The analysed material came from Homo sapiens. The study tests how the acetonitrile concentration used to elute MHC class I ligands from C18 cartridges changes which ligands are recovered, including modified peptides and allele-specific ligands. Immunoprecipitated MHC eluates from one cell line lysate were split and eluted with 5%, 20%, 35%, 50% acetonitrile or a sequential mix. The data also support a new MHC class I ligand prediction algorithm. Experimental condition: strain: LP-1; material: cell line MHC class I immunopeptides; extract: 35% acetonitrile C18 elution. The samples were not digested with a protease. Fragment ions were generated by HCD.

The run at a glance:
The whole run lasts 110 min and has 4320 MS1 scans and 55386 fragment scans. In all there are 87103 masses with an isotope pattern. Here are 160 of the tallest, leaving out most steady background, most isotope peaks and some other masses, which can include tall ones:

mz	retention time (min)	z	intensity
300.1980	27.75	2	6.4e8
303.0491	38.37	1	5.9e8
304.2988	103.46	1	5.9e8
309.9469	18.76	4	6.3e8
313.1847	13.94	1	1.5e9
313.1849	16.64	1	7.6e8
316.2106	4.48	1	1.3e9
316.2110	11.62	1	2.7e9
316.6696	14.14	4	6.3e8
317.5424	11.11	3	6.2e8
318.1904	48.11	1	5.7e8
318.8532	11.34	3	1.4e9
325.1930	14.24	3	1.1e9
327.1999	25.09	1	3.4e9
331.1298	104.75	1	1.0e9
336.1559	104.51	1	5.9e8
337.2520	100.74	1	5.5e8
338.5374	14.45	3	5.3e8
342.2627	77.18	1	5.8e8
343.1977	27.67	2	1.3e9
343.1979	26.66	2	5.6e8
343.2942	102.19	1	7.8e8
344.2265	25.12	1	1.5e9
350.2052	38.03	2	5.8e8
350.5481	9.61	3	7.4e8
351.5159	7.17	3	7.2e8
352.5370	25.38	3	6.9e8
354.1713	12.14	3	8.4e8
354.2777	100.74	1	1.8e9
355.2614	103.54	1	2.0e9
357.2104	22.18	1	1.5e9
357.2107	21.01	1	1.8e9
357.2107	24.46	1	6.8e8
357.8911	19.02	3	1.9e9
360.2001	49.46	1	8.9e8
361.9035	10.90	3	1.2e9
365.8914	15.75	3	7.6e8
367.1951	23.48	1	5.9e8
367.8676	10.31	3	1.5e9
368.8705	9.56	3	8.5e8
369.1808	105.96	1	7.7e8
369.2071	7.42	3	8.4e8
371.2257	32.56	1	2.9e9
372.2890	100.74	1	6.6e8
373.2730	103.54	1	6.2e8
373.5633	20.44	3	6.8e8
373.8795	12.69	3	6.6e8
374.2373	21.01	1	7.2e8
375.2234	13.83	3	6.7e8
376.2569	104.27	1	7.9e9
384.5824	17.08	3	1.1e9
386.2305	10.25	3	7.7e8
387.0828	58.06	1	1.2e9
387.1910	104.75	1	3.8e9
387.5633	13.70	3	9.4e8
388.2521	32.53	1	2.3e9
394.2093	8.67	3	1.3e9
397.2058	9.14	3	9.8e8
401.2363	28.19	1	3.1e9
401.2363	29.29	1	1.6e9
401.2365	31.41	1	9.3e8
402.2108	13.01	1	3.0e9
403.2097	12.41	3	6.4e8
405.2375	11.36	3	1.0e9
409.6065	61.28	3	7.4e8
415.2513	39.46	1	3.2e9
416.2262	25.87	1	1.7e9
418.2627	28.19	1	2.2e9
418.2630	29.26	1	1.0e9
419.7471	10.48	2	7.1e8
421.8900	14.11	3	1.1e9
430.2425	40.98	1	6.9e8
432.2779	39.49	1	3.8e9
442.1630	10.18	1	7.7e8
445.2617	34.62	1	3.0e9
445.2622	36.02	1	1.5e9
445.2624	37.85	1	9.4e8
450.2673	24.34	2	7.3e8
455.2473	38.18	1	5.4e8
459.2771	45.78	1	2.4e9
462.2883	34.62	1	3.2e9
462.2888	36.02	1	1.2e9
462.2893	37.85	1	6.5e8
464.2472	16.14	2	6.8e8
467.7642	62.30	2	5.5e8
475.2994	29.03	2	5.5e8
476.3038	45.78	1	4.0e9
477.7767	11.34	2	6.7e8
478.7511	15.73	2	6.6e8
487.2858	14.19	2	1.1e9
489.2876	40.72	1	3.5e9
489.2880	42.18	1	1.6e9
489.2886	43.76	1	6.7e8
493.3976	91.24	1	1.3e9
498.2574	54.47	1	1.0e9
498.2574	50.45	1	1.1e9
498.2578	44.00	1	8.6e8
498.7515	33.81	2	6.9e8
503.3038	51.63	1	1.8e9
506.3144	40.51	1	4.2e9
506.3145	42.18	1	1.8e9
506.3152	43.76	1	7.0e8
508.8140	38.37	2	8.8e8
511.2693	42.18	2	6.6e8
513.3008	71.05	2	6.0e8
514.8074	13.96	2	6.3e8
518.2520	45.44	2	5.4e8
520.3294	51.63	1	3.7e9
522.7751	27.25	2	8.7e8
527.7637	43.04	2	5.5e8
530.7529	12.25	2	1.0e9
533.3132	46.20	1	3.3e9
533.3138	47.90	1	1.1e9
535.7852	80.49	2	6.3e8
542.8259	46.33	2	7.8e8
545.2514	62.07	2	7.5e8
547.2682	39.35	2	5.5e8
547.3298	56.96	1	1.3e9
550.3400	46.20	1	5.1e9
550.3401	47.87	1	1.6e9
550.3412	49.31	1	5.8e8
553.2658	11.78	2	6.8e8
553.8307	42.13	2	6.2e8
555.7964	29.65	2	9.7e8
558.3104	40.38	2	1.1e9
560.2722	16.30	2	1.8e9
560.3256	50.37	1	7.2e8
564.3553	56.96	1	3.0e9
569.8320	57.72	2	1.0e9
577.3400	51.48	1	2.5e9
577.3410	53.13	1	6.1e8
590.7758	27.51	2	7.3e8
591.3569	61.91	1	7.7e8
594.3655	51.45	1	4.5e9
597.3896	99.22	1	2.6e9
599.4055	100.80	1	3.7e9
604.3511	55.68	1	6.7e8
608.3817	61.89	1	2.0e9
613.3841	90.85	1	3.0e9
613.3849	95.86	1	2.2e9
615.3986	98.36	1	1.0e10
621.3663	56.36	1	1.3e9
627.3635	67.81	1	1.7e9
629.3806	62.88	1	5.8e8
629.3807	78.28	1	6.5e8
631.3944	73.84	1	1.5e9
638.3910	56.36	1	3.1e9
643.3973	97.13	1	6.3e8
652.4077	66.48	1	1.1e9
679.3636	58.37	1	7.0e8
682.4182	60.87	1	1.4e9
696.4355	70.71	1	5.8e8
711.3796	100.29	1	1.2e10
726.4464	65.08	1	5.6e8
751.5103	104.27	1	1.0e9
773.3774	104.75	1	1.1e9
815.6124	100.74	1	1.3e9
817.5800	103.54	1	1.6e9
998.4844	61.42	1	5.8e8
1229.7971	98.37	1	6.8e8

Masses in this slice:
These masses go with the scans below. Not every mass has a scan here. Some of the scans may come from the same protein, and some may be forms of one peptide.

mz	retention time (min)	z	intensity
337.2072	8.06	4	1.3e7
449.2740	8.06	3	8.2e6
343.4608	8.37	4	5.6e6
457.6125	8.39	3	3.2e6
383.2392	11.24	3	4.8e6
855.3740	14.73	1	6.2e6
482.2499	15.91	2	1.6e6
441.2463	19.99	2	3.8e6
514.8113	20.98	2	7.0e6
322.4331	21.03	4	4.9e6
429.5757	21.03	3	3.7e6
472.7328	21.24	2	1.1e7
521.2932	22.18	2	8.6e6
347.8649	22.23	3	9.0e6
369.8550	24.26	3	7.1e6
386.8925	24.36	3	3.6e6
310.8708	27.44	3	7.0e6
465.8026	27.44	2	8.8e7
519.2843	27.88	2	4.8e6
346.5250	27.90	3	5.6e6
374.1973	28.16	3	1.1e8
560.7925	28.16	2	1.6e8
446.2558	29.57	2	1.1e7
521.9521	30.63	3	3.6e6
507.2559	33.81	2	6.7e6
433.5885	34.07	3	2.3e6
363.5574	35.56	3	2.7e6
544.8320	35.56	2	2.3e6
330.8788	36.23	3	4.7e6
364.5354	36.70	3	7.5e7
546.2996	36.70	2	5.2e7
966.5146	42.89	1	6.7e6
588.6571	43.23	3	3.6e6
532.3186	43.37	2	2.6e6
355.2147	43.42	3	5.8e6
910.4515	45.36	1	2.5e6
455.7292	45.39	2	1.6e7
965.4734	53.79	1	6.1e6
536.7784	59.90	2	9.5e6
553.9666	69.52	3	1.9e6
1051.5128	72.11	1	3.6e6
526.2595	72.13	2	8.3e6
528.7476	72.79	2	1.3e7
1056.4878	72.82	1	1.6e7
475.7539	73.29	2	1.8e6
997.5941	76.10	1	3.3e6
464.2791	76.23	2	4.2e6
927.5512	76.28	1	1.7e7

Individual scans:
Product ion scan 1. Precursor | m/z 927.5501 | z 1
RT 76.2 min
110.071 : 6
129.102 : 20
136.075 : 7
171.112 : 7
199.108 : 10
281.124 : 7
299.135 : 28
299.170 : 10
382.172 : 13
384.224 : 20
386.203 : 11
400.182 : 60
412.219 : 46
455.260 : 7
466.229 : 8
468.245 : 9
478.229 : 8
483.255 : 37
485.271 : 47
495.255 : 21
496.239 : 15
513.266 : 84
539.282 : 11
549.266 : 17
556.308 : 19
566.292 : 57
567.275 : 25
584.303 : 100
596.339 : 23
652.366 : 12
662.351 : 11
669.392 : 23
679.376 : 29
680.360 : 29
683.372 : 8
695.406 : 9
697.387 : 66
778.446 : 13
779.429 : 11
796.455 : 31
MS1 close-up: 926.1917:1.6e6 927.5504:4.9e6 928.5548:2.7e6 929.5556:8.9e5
Peaks accounted for:
171.112 → a2
199.108 → b2
281.124 → int(PSN-H2O)
299.135 → int(PSN)
299.170 → int(NIA)
382.172 → b4-H2O
386.203 → int(SNIA)
400.182 → b4
412.219 → int(PSNI)
483.255 → int(PSNIA)
485.271 → a5
495.255 → b5-H2O
496.239 → b5-NH3
513.266 → b5
556.308 → a6
566.292 → b6-H2O
567.275 → b6-NH3
584.303 → b6
596.339 → int(PSNIAI)
669.392 → a7
679.376 → b7-H2O
680.360 → b7-NH3
697.387 → b7
778.446 → b8-H2O
779.429 → b8-NH3
796.455 → b8
Best match: TPSNIAIVL (very high)

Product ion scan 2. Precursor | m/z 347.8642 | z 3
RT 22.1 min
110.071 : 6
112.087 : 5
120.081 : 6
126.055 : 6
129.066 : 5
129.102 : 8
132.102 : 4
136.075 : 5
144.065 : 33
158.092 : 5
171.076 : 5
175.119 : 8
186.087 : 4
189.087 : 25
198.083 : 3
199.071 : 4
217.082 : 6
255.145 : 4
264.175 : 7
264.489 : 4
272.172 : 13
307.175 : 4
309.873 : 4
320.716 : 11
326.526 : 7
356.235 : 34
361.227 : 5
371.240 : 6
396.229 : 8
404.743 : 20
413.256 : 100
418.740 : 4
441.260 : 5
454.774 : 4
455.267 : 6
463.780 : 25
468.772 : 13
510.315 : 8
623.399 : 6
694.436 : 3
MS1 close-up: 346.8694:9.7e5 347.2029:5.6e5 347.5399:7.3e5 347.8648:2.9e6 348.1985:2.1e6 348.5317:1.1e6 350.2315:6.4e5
Peaks accounted for:
112.087 → imm R-NH3
158.092 → y1-NH3
175.119 → y1
186.087 → int(NA)
189.087 → a2
199.071 → b2-H2O
217.082 → b2
255.145 → y2-NH3
264.175 → y4++
272.172 → y2
320.716 → y5++
356.235 → y6++
371.240 → y3
404.743 → y7-NH3++
413.256 → y7++
454.774 → y8-H2O++
455.267 → y8-NH3++
463.780 → y8++
510.315 → y4-NH3
623.399 → y5-NH3
694.436 → y6-NH3
Best match: DTNALRVPR (very high)

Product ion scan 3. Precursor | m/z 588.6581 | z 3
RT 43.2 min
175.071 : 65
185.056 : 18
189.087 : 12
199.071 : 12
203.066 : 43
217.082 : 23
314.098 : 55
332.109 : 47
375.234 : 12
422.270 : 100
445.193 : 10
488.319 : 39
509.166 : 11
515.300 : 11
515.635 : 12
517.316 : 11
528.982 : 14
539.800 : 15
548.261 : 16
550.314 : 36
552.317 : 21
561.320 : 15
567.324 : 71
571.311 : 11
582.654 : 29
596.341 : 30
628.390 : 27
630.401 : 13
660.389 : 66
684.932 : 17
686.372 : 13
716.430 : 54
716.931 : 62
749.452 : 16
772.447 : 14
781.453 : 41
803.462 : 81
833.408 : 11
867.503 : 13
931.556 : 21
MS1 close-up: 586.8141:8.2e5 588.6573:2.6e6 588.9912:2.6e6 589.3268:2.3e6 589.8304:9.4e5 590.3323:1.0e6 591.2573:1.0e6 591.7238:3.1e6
Peaks accounted for:
175.071 → a2
185.056 → b2-H2O
189.087 → int(SE-CO)
199.071 → int(SE-H2O)
203.066 → b2
217.082 → int(SE)
314.098 → b3-H2O
332.109 → b3
375.234 → y3
445.193 → b4
488.319 → y4
517.316 → int(KIM(ox)K)
539.800 → y9++
550.314 → y14+++
567.324 → p-CH4SO+++
582.654 → p-H2O+++
596.341 → y10++
628.390 → y11-CH4SO++
660.389 → y11++
684.932 → y12-CH4SO++
686.372 → b6
716.430 → y6
716.931 → y12++
749.452 → y13-CH4SO++
772.447 → y13-H2O++
781.453 → y13++
803.462 → y7
833.408 → b7
931.556 → y8
Best match: DSEIKIM(ox)KSEVLRVT (very high)

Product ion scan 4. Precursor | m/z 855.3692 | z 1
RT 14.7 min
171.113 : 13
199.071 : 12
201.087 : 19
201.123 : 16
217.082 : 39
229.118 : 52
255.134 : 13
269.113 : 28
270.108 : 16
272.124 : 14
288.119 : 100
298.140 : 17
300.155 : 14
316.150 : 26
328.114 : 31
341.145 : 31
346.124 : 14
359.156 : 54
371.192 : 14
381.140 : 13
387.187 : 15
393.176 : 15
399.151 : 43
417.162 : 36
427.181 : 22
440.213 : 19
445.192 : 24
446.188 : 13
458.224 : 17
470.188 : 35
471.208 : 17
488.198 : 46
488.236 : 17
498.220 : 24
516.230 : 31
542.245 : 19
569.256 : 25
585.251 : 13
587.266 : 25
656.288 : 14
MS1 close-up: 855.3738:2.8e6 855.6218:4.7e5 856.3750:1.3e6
Peaks accounted for:
201.123 → a2
229.118 → b2
269.113 → y2
270.108 → int(SEA-H2O)
272.124 → int(EAA)
288.119 → int(SEA)
316.150 → b3
328.114 → int(ESE-H2O)
346.124 → int(ESE)
359.156 → int(SEAA)
393.176 → y4-H2O
417.162 → int(ESEA)
427.181 → b4-H2O
445.192 → b4
488.236 → a5
498.220 → b5-H2O
516.230 → b5
569.256 → b6-H2O
587.266 → b6
656.288 → b7-H2O
Best match: VESEAASY (high)

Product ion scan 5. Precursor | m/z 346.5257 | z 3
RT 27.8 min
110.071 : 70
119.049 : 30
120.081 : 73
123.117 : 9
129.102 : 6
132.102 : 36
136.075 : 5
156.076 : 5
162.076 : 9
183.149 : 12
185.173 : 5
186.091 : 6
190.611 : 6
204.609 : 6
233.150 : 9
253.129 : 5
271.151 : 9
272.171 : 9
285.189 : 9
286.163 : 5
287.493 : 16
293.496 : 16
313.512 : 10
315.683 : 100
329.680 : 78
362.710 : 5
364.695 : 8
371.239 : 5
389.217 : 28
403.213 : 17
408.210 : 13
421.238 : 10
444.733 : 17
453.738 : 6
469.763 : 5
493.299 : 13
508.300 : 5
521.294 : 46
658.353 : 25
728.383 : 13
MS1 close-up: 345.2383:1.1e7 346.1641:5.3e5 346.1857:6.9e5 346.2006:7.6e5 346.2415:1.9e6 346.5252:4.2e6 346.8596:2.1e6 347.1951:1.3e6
Peaks accounted for:
110.071 → imm H
120.081 → imm F
132.102 → y1
204.609 → b3++
233.150 → y2
271.151 → b2
315.683 → y5++
329.680 → b5++
403.213 → b6++
408.210 → b3
444.733 → b7-H2O++
453.738 → b7++
493.299 → a4
521.294 → b4
658.353 → b5
Best match: NRHLHFTL (very high)

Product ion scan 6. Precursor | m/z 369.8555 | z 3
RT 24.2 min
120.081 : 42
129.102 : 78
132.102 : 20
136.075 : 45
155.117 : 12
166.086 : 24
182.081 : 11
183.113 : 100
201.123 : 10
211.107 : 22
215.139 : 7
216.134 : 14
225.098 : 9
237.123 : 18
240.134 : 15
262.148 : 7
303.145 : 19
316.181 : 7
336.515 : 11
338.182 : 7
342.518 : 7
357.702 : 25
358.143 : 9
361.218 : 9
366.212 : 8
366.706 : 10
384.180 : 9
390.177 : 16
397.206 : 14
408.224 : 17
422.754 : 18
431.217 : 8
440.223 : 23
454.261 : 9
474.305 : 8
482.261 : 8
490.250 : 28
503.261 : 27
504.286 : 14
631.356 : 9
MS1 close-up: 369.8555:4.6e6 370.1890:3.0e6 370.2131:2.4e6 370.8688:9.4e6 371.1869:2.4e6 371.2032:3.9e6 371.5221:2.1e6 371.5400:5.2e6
Peaks accounted for:
120.081 → imm F
166.086 → y1
201.123 → a2
211.107 → b2-H2O
303.145 → y2
316.181 → y5++
338.182 → int(LSH)
357.702 → y6-H2O++
358.143 → b3-H2O
366.706 → y6++
390.177 → y3
408.224 → y7-CH4SO++
431.217 → y7-H2O++
440.223 → y7++
503.261 → y4
631.356 → y5
Best match: EVM(ox)TKLSHF (very high)

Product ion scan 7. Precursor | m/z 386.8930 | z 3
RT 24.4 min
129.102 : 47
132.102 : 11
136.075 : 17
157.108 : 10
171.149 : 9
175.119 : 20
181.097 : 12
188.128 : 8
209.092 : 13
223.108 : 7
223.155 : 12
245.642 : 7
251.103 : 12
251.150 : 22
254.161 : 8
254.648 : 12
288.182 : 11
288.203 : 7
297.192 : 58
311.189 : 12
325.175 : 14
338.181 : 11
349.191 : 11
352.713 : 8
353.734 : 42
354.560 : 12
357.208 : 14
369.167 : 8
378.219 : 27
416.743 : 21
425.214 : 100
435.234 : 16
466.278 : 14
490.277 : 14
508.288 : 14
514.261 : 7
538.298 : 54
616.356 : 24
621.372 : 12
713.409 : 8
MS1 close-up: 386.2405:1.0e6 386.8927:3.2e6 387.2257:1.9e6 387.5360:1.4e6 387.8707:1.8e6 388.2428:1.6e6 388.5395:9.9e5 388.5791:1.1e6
Peaks accounted for:
136.075 → imm Y
157.108 → y1-H2O
175.119 → y1
223.108 → int(SY-CO)
223.155 → a2
245.642 → b4-H2O++
251.103 → int(SY)
251.150 → b2
254.648 → b4++
311.189 → b5++
338.181 → y2
425.214 → y3
490.277 → b4-H2O
508.288 → b4
538.298 → y4
621.372 → b5
Best match: HLKEIISYR (very high)

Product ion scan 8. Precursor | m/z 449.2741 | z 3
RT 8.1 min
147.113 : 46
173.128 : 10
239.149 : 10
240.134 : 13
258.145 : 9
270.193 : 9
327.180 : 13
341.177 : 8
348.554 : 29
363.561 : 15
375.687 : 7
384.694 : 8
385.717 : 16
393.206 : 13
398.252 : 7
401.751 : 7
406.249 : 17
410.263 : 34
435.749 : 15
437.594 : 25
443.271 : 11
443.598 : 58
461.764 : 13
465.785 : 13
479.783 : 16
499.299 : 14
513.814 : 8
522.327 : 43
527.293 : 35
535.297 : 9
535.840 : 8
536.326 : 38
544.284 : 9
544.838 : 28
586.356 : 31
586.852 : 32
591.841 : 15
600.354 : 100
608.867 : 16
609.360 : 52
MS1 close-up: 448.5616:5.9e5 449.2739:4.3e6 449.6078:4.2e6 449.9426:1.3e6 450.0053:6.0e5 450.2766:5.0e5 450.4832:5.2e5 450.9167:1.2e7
Peaks accounted for:
147.113 → y1
258.145 → y2-NH3
270.193 → b2
398.252 → b3
401.751 → y6-NH3++
406.249 → b6++
410.263 → y6++
443.271 → p-H2O+++
443.598 → p-NH3+++
479.783 → b7++
499.299 → a4
527.293 → b4
536.326 → b8++
586.356 → y9-H2O++
586.852 → y9-H2O++ 13C
591.841 → b9-NH3++
600.354 → b9++
Best match: RLQEKRFIQK (very high)

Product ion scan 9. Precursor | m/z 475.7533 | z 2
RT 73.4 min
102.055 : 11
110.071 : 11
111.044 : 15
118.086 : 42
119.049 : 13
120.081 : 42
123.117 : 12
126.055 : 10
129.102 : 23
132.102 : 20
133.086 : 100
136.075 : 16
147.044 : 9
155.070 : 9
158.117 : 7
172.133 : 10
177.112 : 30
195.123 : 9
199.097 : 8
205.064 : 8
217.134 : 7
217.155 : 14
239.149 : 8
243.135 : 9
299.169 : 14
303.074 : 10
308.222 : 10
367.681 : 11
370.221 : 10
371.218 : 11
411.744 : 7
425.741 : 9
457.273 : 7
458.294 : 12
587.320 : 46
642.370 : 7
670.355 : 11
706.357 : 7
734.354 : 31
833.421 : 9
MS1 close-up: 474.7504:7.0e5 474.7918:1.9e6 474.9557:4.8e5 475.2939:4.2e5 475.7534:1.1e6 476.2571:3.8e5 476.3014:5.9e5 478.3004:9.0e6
Peaks accounted for:
118.086 → y1
120.081 → imm F
217.134 → a2
217.155 → y2
587.320 → b6
670.355 → b7-CH4SO
706.357 → a7
734.354 → b7
833.421 → b8
Best match: FPTAIGM(ox)VV (high)

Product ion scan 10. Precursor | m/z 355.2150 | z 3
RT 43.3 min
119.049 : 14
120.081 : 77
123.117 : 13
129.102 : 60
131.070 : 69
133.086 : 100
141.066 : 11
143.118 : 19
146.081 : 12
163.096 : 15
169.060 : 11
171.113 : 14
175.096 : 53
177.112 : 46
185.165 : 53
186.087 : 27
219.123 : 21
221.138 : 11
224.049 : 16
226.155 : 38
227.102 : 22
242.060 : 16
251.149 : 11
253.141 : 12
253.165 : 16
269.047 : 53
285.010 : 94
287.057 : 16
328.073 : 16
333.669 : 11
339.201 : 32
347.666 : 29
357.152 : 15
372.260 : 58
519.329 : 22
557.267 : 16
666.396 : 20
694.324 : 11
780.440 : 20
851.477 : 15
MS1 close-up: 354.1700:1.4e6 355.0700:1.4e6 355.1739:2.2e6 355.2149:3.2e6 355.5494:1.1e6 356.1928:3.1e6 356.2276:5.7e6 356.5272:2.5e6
Peaks accounted for:
120.081 → imm F
129.102 → y1-H2O
185.165 → a2
372.260 → y3
519.329 → y4
666.396 → y5
780.440 → y6
851.477 → y7
Best match: LVANFFPKK (very high)

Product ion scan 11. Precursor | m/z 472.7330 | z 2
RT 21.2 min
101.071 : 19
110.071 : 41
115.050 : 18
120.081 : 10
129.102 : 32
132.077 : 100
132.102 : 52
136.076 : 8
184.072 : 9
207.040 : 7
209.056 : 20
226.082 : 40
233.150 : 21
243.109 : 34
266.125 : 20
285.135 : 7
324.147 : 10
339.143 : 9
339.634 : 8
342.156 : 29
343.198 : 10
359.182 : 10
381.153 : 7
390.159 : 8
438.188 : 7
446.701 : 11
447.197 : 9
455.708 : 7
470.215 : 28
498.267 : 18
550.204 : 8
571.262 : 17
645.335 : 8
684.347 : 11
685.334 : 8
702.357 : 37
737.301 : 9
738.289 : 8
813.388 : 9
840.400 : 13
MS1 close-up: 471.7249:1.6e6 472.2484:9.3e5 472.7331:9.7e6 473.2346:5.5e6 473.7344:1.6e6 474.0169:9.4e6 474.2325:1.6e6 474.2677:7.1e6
Peaks accounted for:
101.071 → imm Q
110.071 → imm H
120.081 → imm F
132.102 → y1
226.082 → b2-NH3
233.150 → y2
243.109 → b2
266.125 → int(HQ)
285.135 → int(FH)
342.156 → int(GFH)
343.198 → y3-H2O
447.197 → b4
470.215 → int(QGFH)
498.267 → y4
645.335 → y5
684.347 → y6-H2O
685.334 → y6-NH3
702.357 → y6
813.388 → y7-NH3
Best match: NQGFHQTL (very high)

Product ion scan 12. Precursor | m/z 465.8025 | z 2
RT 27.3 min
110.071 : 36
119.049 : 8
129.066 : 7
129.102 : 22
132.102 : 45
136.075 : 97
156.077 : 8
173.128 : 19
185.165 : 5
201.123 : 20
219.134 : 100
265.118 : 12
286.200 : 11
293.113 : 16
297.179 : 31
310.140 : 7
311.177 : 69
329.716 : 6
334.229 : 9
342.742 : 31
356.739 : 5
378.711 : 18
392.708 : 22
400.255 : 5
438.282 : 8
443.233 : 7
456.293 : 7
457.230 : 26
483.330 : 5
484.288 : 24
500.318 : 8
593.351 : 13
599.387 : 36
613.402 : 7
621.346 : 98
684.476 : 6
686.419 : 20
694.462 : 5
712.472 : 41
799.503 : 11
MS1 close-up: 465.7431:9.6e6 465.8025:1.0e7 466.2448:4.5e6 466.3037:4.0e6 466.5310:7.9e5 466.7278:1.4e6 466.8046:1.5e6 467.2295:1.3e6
Peaks accounted for:
132.102 → y1
201.123 → y2-H2O
219.134 → y2
356.739 → b7++
400.255 → b8++
500.318 → b5
599.387 → b6
684.476 → a7
694.462 → b7-H2O
712.472 → b7
799.503 → b8
Best match: KTKAAVISL (very high)

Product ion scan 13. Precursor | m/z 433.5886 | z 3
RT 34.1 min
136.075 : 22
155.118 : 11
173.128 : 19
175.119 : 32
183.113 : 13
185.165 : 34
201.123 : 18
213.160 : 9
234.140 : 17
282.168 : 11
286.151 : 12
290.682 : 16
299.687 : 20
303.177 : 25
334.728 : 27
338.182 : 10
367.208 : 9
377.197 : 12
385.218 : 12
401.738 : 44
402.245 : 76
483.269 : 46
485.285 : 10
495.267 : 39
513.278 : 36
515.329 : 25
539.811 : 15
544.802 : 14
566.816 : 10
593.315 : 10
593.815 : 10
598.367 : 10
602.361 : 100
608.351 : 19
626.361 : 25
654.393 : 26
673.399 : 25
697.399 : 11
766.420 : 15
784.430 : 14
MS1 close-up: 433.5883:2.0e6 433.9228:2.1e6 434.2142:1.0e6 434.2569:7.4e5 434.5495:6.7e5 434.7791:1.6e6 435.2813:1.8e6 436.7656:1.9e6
Peaks accounted for:
175.119 → y1
185.165 → int(IV-CO)
201.123 → a2
213.160 → int(IV)
286.151 → y2-NH3
303.177 → y2
367.208 → b3-H2O
385.218 → b3
402.245 → y3
485.285 → a4
495.267 → b4-H2O
513.278 → b4
515.329 → y4
598.367 → a5
602.361 → y5
608.351 → b5-H2O
626.361 → b5
673.399 → y6
697.399 → b6
766.420 → b7-H2O
784.430 → b7
Best match: EVRQIASIVQR (very high)

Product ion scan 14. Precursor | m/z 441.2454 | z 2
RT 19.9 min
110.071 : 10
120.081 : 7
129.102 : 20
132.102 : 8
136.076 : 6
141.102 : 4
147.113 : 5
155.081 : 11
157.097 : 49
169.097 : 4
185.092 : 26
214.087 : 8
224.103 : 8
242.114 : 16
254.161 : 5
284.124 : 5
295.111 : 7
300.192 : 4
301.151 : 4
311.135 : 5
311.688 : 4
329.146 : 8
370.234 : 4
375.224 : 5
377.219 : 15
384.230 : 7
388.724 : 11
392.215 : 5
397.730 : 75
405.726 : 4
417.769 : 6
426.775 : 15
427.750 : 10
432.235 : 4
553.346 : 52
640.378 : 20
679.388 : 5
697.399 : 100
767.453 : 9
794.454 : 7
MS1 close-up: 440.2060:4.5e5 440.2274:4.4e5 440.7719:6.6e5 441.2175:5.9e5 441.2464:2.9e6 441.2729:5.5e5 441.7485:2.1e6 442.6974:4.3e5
Peaks accounted for:
132.102 → y1
141.102 → int(PA-CO)
155.081 → int(PG)
157.097 → a2
169.097 → int(PA)
185.092 → b2
224.103 → b3-H2O
242.114 → b3
254.161 → int(PR)
300.192 → y3
301.151 → a4
311.135 → b4-H2O
311.688 → y6-H2O++
329.146 → b4
388.724 → y8-H2O++
397.730 → y8++
553.346 → y5
640.378 → y6
679.388 → y7-H2O
697.399 → y7
794.454 → y8
Best match: SPGSPRPAL (very high)

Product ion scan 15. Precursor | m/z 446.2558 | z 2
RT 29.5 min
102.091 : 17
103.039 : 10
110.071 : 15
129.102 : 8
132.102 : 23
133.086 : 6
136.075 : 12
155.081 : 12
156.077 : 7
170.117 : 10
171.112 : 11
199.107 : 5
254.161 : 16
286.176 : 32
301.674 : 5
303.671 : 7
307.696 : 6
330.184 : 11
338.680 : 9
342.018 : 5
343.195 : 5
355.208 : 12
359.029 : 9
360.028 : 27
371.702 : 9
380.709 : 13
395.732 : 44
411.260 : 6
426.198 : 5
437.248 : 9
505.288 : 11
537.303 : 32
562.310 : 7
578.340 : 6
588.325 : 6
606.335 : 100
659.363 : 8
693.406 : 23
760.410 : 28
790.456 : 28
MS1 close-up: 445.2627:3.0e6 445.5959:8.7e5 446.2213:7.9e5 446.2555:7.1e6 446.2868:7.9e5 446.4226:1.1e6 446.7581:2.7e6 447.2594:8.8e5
Peaks accounted for:
132.102 → y1
155.081 → int(PG)
171.112 → a2
199.107 → b2
254.161 → int(PR)
286.176 → y3
303.671 → b6++
343.195 → y4
355.208 → b3
371.702 → b8-H2O++
380.709 → b8++
395.732 → y8++
437.248 → p-H2O++
505.288 → int(PRPPG)
537.303 → y6
578.340 → a6
588.325 → b6-H2O
606.335 → b6
693.406 → y7
760.410 → b8
790.456 → y8
Best match: TPRPPGPGL (very high)

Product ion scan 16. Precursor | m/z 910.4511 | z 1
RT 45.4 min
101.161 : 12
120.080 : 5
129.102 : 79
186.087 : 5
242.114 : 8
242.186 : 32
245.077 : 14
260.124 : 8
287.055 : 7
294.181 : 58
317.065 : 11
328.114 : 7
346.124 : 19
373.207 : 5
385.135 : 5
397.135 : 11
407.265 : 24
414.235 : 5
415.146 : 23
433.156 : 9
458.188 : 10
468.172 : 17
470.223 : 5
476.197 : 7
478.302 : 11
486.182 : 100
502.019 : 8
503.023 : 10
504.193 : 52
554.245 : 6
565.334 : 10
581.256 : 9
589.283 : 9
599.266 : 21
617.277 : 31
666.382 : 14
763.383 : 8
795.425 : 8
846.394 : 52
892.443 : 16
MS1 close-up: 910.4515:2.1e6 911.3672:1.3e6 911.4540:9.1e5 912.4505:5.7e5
Peaks accounted for:
120.080 → imm F
242.114 → int(TSA-H2O)
242.186 → int(LK)
245.077 → b2
260.124 → int(TSA)
294.181 → y2
346.124 → b3
373.207 → int(TSAL)
407.265 → y3
415.146 → b4-H2O
433.156 → b4
476.197 → a5
478.302 → y4
486.182 → b5-H2O
504.193 → b5
565.334 → y5
589.283 → a6
599.266 → b6-H2O
617.277 → b6
666.382 → y6
795.425 → y7
892.443 → p-H2O
Best match: DETSALKF (very high)

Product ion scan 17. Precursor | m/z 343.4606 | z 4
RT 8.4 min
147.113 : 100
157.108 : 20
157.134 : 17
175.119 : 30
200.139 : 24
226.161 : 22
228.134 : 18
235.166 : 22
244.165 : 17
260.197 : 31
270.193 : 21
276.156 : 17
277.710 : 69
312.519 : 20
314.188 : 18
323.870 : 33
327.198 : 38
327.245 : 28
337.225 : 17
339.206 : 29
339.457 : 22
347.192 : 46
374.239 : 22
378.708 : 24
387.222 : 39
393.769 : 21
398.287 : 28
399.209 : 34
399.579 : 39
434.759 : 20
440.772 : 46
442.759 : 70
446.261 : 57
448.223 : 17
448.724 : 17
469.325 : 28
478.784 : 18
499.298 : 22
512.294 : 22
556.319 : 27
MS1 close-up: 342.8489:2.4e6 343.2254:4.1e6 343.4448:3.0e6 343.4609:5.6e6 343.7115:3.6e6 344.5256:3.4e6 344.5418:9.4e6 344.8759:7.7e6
Peaks accounted for:
147.113 → y1
244.165 → y4++
260.197 → y2
270.193 → b2
314.188 → b5++
339.206 → p-NH3++++
339.457 → p-NH3++++ 13C
374.239 → y3
378.708 → b6++
442.759 → b7++
499.298 → b8++
556.319 → b9++
Best match: RISNREKLNLK (very high)

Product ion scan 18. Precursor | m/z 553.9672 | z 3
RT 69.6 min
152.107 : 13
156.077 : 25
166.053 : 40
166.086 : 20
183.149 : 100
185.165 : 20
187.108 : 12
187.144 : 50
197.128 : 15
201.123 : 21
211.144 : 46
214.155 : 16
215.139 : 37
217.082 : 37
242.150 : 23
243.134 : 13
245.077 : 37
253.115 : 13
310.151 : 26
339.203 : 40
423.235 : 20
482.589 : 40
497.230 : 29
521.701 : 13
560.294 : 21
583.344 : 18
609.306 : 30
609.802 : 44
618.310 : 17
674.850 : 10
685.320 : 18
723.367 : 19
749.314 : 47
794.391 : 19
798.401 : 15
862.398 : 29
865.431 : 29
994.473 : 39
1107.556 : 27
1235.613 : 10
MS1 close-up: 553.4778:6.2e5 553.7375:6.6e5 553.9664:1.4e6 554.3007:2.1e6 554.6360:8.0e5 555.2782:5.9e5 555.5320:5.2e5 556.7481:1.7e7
Peaks accounted for:
156.077 → y1
187.144 → a2
197.128 → b2-H2O
215.139 → b2
310.151 → y3
339.203 → int(PIQ)
423.235 → y4
482.589 → y13+++
560.294 → y5
609.306 → y11-H2O++
609.802 → y11-NH3++
618.310 → y11++
674.850 → y12++
794.391 → y7
865.431 → y8
994.473 → y9
1107.556 → y10
1235.613 → y11
Best match: LTPIQIEAAYHLGPH (very high)

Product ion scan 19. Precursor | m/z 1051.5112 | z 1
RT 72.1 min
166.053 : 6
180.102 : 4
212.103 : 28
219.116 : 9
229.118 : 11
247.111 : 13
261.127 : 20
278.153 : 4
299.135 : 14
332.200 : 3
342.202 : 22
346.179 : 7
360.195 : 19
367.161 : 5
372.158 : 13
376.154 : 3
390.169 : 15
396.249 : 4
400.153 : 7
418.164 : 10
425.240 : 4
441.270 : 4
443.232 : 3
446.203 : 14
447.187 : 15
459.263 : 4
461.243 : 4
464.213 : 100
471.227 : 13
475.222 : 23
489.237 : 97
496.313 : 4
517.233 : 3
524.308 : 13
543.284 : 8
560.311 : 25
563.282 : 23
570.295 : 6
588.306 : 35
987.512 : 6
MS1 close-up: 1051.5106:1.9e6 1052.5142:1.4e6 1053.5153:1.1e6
Peaks accounted for:
212.103 → int(PN)
219.116 → int(M(ox)V-CO)
229.118 → b2
247.111 → int(M(ox)V)
261.127 → int(IM(ox))
299.135 → int(PNS)
342.202 → b3
360.195 → int(IM(ox)V)
367.161 → y3
372.158 → int(EIM(ox)-H2O)
390.169 → int(EIM(ox))
425.240 → b4-CH4SO
446.203 → y4-H2O
447.187 → y4-NH3
461.243 → a4
464.213 → y4
471.227 → b4-H2O
489.237 → b4
524.308 → b5-CH4SO
560.311 → a5
563.282 → y5
570.295 → b5-H2O
588.306 → b5
987.512 → p-CH4SO
Best match: VEIM(ox)VPNSF (very high)

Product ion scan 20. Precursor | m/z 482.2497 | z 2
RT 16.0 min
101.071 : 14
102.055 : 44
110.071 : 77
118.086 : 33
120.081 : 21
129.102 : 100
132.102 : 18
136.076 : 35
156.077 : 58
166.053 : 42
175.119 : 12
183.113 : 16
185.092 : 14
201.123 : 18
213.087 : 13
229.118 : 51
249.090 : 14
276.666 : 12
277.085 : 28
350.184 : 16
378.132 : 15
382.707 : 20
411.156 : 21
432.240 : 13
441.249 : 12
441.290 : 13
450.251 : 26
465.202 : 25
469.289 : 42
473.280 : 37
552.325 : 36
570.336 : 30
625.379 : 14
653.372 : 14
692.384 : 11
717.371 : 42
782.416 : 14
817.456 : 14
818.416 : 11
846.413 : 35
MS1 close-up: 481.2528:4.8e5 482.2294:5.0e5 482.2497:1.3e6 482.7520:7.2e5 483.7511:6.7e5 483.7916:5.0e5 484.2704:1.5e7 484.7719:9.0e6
Peaks accounted for:
102.055 → imm E
118.086 → y1
229.118 → y2-H2O
276.666 → b5-H2O++
350.184 → b6-H2O++
378.132 → int(TM(ox)E)
441.290 → a4
450.251 → p-CH4SO++
469.289 → b4
552.325 → b5-H2O
570.336 → b5
653.372 → b6-CH4SO
717.371 → b6
782.416 → b7-CH4SO
818.416 → a7
846.413 → b7
Best match: NRVVTM(ox)EV (very high)

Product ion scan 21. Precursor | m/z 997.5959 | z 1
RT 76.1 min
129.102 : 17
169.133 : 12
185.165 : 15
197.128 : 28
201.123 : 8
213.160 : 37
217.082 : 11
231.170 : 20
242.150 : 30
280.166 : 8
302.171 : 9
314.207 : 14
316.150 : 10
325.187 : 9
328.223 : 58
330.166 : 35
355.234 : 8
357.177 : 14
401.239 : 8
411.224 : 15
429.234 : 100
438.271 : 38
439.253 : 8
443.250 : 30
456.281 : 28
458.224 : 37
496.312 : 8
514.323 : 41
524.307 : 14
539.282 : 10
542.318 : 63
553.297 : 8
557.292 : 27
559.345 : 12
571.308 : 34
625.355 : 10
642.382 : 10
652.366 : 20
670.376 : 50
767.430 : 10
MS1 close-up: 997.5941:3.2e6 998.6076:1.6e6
Peaks accounted for:
169.133 → int(PV-CO)
185.165 → a2
197.128 → int(PV)
201.123 → int(VT)
213.160 → b2
217.082 → int(TD)
231.170 → y2
242.150 → int(IQ)
314.207 → b3
316.150 → int(VTD)
325.187 → int(QPV)
328.223 → y3
330.166 → int(TDI)
357.177 → int(DIQ)
401.239 → a4
411.224 → b4-H2O
429.234 → b4
438.271 → y4-H2O
439.253 → y4-NH3
456.281 → y4
458.224 → int(TDIQ)
514.323 → a5
524.307 → b5-H2O
542.318 → b5
642.382 → a6
652.366 → b6-H2O
670.376 → b6
767.430 → b7
Best match: LVTDIQPVL (very high)

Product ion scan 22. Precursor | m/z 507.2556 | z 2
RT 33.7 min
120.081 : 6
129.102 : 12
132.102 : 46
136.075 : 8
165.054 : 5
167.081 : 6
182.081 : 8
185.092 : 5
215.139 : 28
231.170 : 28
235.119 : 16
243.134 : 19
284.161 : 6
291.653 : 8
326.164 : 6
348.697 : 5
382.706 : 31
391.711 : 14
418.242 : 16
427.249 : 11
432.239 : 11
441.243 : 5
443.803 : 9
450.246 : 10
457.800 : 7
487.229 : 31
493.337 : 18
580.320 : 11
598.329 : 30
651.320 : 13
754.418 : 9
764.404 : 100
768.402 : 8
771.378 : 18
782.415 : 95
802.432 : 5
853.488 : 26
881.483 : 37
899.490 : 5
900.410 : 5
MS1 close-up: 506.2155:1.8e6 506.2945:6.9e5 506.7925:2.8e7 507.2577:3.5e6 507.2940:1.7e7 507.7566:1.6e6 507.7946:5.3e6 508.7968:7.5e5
Peaks accounted for:
136.075 → imm Y
182.081 → y1
215.139 → a2
243.134 → b2
487.229 → y4
771.378 → y7
Best match: LEANVPHAY (very high)

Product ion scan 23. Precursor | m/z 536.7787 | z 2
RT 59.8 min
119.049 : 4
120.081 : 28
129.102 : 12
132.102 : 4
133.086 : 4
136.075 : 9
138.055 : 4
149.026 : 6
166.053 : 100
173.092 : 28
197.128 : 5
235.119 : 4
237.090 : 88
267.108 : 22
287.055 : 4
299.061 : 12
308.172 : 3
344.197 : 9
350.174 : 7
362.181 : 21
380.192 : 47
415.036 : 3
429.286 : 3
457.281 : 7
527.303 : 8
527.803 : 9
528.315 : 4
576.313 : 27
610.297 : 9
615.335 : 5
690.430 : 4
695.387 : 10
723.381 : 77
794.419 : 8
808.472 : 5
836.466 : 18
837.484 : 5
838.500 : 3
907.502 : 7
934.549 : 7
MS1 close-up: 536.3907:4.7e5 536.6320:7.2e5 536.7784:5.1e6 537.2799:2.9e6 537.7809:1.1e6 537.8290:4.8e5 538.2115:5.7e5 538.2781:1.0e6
Peaks accounted for:
120.081 → imm F
166.053 → y1
173.092 → y2-CH4SO
197.128 → int(PV)
237.090 → y2
267.108 → b2
344.197 → int(PVF)
350.174 → y3
362.181 → b3-H2O
380.192 → b3
457.281 → int(IPVF)
528.315 → int(PVFIA)
576.313 → b5
695.387 → a6
723.381 → b6
808.472 → a7
836.466 → b7
907.502 → b8
Best match: HEIPVFIAM(ox) (very high)

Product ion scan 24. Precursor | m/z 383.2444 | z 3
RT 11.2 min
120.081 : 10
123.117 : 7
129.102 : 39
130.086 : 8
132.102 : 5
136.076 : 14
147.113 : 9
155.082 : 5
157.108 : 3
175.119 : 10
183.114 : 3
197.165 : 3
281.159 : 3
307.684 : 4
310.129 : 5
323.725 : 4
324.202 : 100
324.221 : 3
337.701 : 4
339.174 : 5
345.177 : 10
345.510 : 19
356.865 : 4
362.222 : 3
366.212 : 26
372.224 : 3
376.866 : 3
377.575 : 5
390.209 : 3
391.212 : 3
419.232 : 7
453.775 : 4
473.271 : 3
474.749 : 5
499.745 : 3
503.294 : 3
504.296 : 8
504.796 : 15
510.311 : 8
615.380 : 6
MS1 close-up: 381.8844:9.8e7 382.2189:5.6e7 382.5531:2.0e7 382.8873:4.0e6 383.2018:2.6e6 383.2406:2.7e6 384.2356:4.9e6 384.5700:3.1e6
Peaks accounted for:
129.102 → y1-H2O
130.086 → y1-NH3
136.076 → imm Y
147.113 → y1
377.575 → p-NH3+++
453.775 → y8++
510.311 → y9++
615.380 → y6
Best match: KIYKAGQLVK (high)

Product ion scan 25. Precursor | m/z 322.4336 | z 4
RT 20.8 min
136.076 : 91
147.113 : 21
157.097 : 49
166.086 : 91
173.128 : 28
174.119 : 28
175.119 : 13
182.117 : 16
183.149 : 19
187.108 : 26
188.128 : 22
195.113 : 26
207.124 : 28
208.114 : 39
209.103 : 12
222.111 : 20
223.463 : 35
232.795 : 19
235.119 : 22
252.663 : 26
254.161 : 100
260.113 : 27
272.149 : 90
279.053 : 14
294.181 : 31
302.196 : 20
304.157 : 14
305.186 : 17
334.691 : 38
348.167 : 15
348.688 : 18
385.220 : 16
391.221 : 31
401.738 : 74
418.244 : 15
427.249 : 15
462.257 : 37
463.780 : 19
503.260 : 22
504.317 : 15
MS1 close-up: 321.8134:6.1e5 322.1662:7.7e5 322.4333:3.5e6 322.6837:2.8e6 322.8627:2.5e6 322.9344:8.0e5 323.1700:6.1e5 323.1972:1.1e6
Peaks accounted for:
166.086 → y1
187.108 → b5+++
232.795 → b6+++
252.663 → y4++
254.161 → b2
294.181 → y2
348.688 → b6++
391.221 → b3
462.257 → b4
504.317 → y4
Best match: RPHAPHSPIKF (very high)

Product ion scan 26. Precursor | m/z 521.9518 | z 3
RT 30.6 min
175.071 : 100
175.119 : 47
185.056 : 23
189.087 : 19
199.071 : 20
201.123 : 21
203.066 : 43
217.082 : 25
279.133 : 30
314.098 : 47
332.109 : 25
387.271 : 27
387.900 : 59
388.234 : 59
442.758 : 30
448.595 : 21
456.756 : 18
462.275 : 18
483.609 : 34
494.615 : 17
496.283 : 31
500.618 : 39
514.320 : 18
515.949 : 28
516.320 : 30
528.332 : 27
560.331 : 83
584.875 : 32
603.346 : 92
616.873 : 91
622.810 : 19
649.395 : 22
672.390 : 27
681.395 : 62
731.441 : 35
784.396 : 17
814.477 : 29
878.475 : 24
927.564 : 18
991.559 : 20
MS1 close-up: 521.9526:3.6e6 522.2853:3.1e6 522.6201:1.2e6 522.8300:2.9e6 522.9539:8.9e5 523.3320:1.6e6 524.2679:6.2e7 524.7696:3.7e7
Compared with scan 3, the neutral mass is about 200.12 Da lighter. Recurring here: that scan's b2 and b3. Moved by the same mass, divided by the ion's charge: scan 3's y3 to 175.119 (y1 here), y7 to 603.346 (y5 here), y8 to 731.441 (y6 here), y10++ to 496.283 (y8++ here), y11++ to 560.331 (y9++ here).
Peaks accounted for:
175.071 → a2
175.119 → y1
185.056 → b2-H2O
189.087 → int(SE-CO)
199.071 → int(SE-H2O)
203.066 → b2
217.082 → int(SE)
314.098 → b3-H2O
332.109 → b3
387.271 → y3
483.609 → y12+++
496.283 → y8++
500.618 → p-CH4SO+++
515.949 → p-H2O+++
528.332 → y9-CH4SO++
560.331 → y9++
584.875 → y10-CH4SO++
603.346 → y5
616.873 → y10++
649.395 → y11-CH4SO++
672.390 → y11-H2O++
681.395 → y11++
731.441 → y6
814.477 → y7-CH4SO
878.475 → y7
927.564 → y8-CH4SO
991.559 → y8
Best match: DSEIKIM(ox)KSEVLR (very high)

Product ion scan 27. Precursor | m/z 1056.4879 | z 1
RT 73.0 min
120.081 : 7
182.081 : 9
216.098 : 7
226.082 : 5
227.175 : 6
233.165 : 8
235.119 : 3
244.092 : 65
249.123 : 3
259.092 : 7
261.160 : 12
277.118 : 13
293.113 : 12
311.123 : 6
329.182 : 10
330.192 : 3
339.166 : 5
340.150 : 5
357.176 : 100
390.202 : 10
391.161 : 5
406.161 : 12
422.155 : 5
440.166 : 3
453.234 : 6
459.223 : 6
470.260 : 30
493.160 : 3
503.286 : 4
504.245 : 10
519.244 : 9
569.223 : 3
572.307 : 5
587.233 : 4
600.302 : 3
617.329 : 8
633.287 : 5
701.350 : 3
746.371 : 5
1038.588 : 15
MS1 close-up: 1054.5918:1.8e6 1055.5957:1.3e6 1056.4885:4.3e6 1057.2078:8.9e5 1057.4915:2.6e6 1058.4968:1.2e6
Peaks accounted for:
120.081 → imm F
182.081 → y1
216.098 → a2
227.175 → int(IL)
233.165 → int(LF-CO)
244.092 → b2
249.123 → int(FE-CO)
259.092 → int(EE)
261.160 → int(LF)
277.118 → int(FE)
293.113 → y2-H2O
311.123 → y2
329.182 → a3
357.176 → b3
390.202 → int(LFE)
406.161 → int(FEE)
422.155 → y3-H2O
440.166 → y3
453.234 → b4-NH3
470.260 → b4
503.286 → int(EILF)
519.244 → int(LFEE)
569.223 → y4-H2O
587.233 → y4
600.302 → b5-NH3
617.329 → b5
746.371 → b6
Best match: NEILFEEY (very high)

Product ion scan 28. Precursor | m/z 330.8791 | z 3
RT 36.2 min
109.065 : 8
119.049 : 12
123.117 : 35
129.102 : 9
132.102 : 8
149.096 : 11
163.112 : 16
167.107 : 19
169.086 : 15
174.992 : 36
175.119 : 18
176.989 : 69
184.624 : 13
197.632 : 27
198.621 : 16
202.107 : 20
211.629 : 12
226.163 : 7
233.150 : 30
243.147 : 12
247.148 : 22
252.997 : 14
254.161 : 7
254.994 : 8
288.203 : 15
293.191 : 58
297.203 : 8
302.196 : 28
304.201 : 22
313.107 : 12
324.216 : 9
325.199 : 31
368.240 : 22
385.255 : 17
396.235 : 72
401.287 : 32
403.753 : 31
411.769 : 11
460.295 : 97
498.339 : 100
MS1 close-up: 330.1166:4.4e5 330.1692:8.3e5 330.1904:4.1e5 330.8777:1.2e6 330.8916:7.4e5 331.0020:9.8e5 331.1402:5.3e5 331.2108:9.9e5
Peaks accounted for:
198.621 → b4++
247.148 → b5++
325.199 → p-NH3+++
368.240 → a4
385.255 → y3
396.235 → b4
411.769 → y7++
460.295 → y8++
498.339 → y4
Best match: APARPLRLP (very high)

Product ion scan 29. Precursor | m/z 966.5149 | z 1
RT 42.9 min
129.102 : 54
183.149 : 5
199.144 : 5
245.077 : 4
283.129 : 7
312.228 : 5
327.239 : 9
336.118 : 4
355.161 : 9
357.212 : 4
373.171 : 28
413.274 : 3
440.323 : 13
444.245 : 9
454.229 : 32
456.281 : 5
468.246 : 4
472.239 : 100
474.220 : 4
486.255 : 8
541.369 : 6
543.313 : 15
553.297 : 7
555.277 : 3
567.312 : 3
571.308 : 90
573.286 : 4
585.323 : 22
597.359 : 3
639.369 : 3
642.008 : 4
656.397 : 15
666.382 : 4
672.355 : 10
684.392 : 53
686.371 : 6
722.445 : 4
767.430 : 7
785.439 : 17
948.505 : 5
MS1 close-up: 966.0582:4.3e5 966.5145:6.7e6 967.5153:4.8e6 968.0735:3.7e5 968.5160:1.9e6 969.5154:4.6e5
Peaks accounted for:
199.144 → int(VV)
245.077 → b2
283.129 → y2
312.228 → int(VVI)
327.239 → int(KVV)
357.212 → int(EKV)
373.171 → b3
413.274 → int(VVIT)
440.323 → int(KVVI)
444.245 → a4
454.229 → b4-H2O
456.281 → int(EKVV)
472.239 → b4
543.313 → a5
553.297 → b5-H2O
571.308 → b5
656.397 → a6
666.382 → b6-H2O
684.392 → b6
722.445 → y6
767.430 → b7-H2O
785.439 → b7
948.505 → p-H2O
Best match: DEKVVITY (very high)

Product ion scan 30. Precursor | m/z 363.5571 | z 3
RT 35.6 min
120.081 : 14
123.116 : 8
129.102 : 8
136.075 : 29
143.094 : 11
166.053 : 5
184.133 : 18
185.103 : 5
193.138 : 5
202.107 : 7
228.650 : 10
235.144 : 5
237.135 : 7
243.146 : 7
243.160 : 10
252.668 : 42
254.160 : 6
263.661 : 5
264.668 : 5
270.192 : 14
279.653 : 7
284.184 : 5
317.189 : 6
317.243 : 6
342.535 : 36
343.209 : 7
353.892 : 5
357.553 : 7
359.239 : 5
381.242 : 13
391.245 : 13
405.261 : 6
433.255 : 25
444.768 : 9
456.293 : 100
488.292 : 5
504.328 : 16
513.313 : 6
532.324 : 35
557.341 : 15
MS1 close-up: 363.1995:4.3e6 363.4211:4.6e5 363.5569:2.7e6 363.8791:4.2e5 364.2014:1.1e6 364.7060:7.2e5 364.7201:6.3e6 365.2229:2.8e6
Peaks accounted for:
136.075 → imm Y
228.650 → y4++
254.160 → int(PR)
270.192 → b2
317.189 → b5++
357.553 → p-H2O+++
359.239 → y3
405.261 → a3
433.255 → b3
456.293 → y4
488.292 → y8++
504.328 → a4
532.324 → b4
557.341 → y5
Best match: IRYVTPRAL (very high)

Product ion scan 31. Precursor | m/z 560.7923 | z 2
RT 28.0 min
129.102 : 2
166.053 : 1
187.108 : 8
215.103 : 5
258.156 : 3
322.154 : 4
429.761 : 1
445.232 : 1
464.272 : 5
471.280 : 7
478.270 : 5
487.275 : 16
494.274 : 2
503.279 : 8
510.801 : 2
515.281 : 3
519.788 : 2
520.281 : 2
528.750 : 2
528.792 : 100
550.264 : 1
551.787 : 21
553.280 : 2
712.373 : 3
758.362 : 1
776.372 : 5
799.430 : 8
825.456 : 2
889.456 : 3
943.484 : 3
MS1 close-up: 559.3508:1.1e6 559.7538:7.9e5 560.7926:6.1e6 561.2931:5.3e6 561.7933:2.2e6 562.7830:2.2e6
Peaks accounted for:
166.053 → y1
187.108 → a2
215.103 → b2
258.156 → y2-CH4SO
322.154 → y2
445.232 → y7-NH3++
471.280 → y8-CH4SO++
478.270 → b8++
494.274 → y8-H2O++
503.279 → y8++
528.792 → p-CH4SO++
550.264 → y4
551.787 → p-H2O++
776.372 → y6-NH3
799.430 → b7
889.456 → y7-NH3
Best match: DVISRIDRM(ox) (very high)

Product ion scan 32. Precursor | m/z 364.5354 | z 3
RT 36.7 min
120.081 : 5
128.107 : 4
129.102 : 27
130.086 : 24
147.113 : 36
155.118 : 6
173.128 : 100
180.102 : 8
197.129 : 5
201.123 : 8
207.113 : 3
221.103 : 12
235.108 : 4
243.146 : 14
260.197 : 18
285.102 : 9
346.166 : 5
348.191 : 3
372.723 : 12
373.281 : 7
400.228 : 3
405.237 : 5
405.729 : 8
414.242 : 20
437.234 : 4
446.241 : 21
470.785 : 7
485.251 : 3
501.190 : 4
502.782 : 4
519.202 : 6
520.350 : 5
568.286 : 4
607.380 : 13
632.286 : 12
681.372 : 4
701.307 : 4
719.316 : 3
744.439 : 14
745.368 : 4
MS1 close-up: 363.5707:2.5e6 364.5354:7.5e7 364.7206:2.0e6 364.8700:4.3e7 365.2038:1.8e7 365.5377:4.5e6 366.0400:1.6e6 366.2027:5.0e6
Peaks accounted for:
120.081 → imm F
129.102 → y1-H2O
130.086 → y1-NH3
147.113 → y1
173.128 → a2
201.123 → b2
207.113 → int(SF-CO)
235.108 → int(SF)
260.197 → y2
285.102 → int(M(ox)H)
348.191 → int(SFI)
372.723 → y6++
373.281 → y3
414.242 → y7-CH4SO++
437.234 → y7-H2O++
446.241 → y7++
470.785 → y8-CH4SO++
485.251 → int(HSFI)
502.782 → y8++
519.202 → int(M(ox)HSF)
520.350 → y4
607.380 → y5
701.307 → b6-H2O
719.316 → b6
744.439 → y6
Best match: SLM(ox)HSFILK (very high)

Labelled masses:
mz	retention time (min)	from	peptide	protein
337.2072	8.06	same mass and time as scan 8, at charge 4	RLQEKRFIQK	ASPM
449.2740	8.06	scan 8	RLQEKRFIQK	ASPM
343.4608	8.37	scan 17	RISNREKLNLK	ASPM
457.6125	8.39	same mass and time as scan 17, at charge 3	RISNREKLNLK	ASPM
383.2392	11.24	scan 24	KIYKAGQLVK	SMCHD1
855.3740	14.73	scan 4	VESEAASY	PSME3
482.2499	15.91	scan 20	NRVVTM(ox)EV	CPNE1
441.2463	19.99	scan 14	SPGSPRPAL	CDT1
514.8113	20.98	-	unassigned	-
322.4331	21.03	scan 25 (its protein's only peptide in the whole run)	RPHAPHSPIKF	EFNA3 (rests on one peptide)
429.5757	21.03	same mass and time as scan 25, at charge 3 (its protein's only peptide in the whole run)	RPHAPHSPIKF	EFNA3 (rests on one peptide)
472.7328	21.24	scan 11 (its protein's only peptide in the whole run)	NQGFHQTL	NUGGC (rests on one peptide)
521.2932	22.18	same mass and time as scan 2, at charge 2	DTNALRVPR	ACTL6A
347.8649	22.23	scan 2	DTNALRVPR	ACTL6A
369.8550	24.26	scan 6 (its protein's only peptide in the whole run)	EVM(ox)TKLSHF	HYKK (rests on one peptide)
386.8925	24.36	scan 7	HLKEIISYR	ACTR6
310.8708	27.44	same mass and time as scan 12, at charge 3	KTKAAVISL	ASPM
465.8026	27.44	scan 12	KTKAAVISL	ASPM
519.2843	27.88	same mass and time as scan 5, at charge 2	NRHLHFTL	PYGB (or a close relative)
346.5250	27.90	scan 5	NRHLHFTL	PYGB (or a close relative)
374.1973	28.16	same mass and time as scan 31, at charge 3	DVISRIDRM(ox)	MED27
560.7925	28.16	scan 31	DVISRIDRM(ox)	MED27
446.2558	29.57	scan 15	TPRPPGPGL	KMT2C
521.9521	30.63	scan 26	DSEIKIM(ox)KSEVLR	PSMC3
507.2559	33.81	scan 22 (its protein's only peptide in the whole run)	LEANVPHAY	MPI (rests on one peptide)
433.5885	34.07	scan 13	EVRQIASIVQR	KMT2C
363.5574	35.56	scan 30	IRYVTPRAL	DEDD
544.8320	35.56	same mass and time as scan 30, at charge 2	IRYVTPRAL	DEDD
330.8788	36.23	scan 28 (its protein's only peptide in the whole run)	APARPLRLP	TTC28 (rests on one peptide)
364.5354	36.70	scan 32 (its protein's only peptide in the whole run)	SLM(ox)HSFILK	DYNLRB1 (rests on one peptide)
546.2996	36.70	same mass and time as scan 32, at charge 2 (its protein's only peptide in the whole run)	SLM(ox)HSFILK	DYNLRB1 (rests on one peptide)
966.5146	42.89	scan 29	DEKVVITY	ASPM
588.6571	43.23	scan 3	DSEIKIM(ox)KSEVLRVT	PSMC3
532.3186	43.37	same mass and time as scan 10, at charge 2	LVANFFPKK	PSME3
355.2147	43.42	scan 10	LVANFFPKK	PSME3
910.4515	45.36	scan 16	DETSALKF	ITGA4
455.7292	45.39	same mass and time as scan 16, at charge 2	DETSALKF	ITGA4
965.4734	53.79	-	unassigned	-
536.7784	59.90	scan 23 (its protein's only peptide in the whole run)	HEIPVFIAM(ox)	CLCN7 (rests on one peptide)
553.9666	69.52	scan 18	LTPIQIEAAYHLGPH	ITGA4
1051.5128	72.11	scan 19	VEIM(ox)VPNSF	ITGA4
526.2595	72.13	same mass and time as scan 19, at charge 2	VEIM(ox)VPNSF	ITGA4
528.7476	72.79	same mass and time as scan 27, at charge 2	NEILFEEY	ACTR6
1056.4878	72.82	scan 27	NEILFEEY	ACTR6
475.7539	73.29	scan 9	FPTAIGM(ox)VV	ACTL6A
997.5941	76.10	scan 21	LVTDIQPVL	SMCHD1
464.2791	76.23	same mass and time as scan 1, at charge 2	TPSNIAIVL	BARGIN (or a close relative)
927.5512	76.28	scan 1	TPSNIAIVL	BARGIN (or a close relative)

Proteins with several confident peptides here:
- Scans 2 and 9: 2 peptides of Actin-like protein 6A (ACTL6A, O96019). These scans cover residues 37-45 and 71-79 of its 429 residues.
- Scans 3 and 26: 2 peptides of 26S proteasome regulatory subunit 6A (PSMC3, P17980). These scans cover residues 49-63 of its 439 residues.
- Scans 4 and 10: 2 peptides of Proteasome activator complex subunit 3 (PSME3, P61289). These scans cover residues 29-37 and 168-175 of its 254 residues.
- Scans 7 and 27: 2 peptides of Actin-related protein 6 (ACTR6, Q9GZN1). These scans cover residues 110-117 and 183-191 of its 396 residues.
- Scans 8, 12, 17 and 29: 4 peptides of Abnormal spindle-like microcephaly-associated protein (ASPM, Q8IZT6). These scans cover residues 627-637, 1245-1252, 1873-1881 and 3154-3163 of its 3477 residues.
- Scans 13 and 15: 2 peptides of Histone-lysine N-methyltransferase 2C (KMT2C, Q8NEZ4). These scans cover residues 2275-2283 and 4531-4541 of its 4911 residues.
- Scans 16, 18 and 19: 3 peptides of Integrin alpha-4 (ITGA4, P13612). These scans cover residues 572-586, 824-832 and 929-936 of its 1032 residues.
- Scans 21 and 24: 2 peptides of Structural maintenance of chromosomes flexible hinge domain-containing protein 1 (SMCHD1, A6NHR9). These scans cover residues 607-616 and 857-865 of its 2005 residues.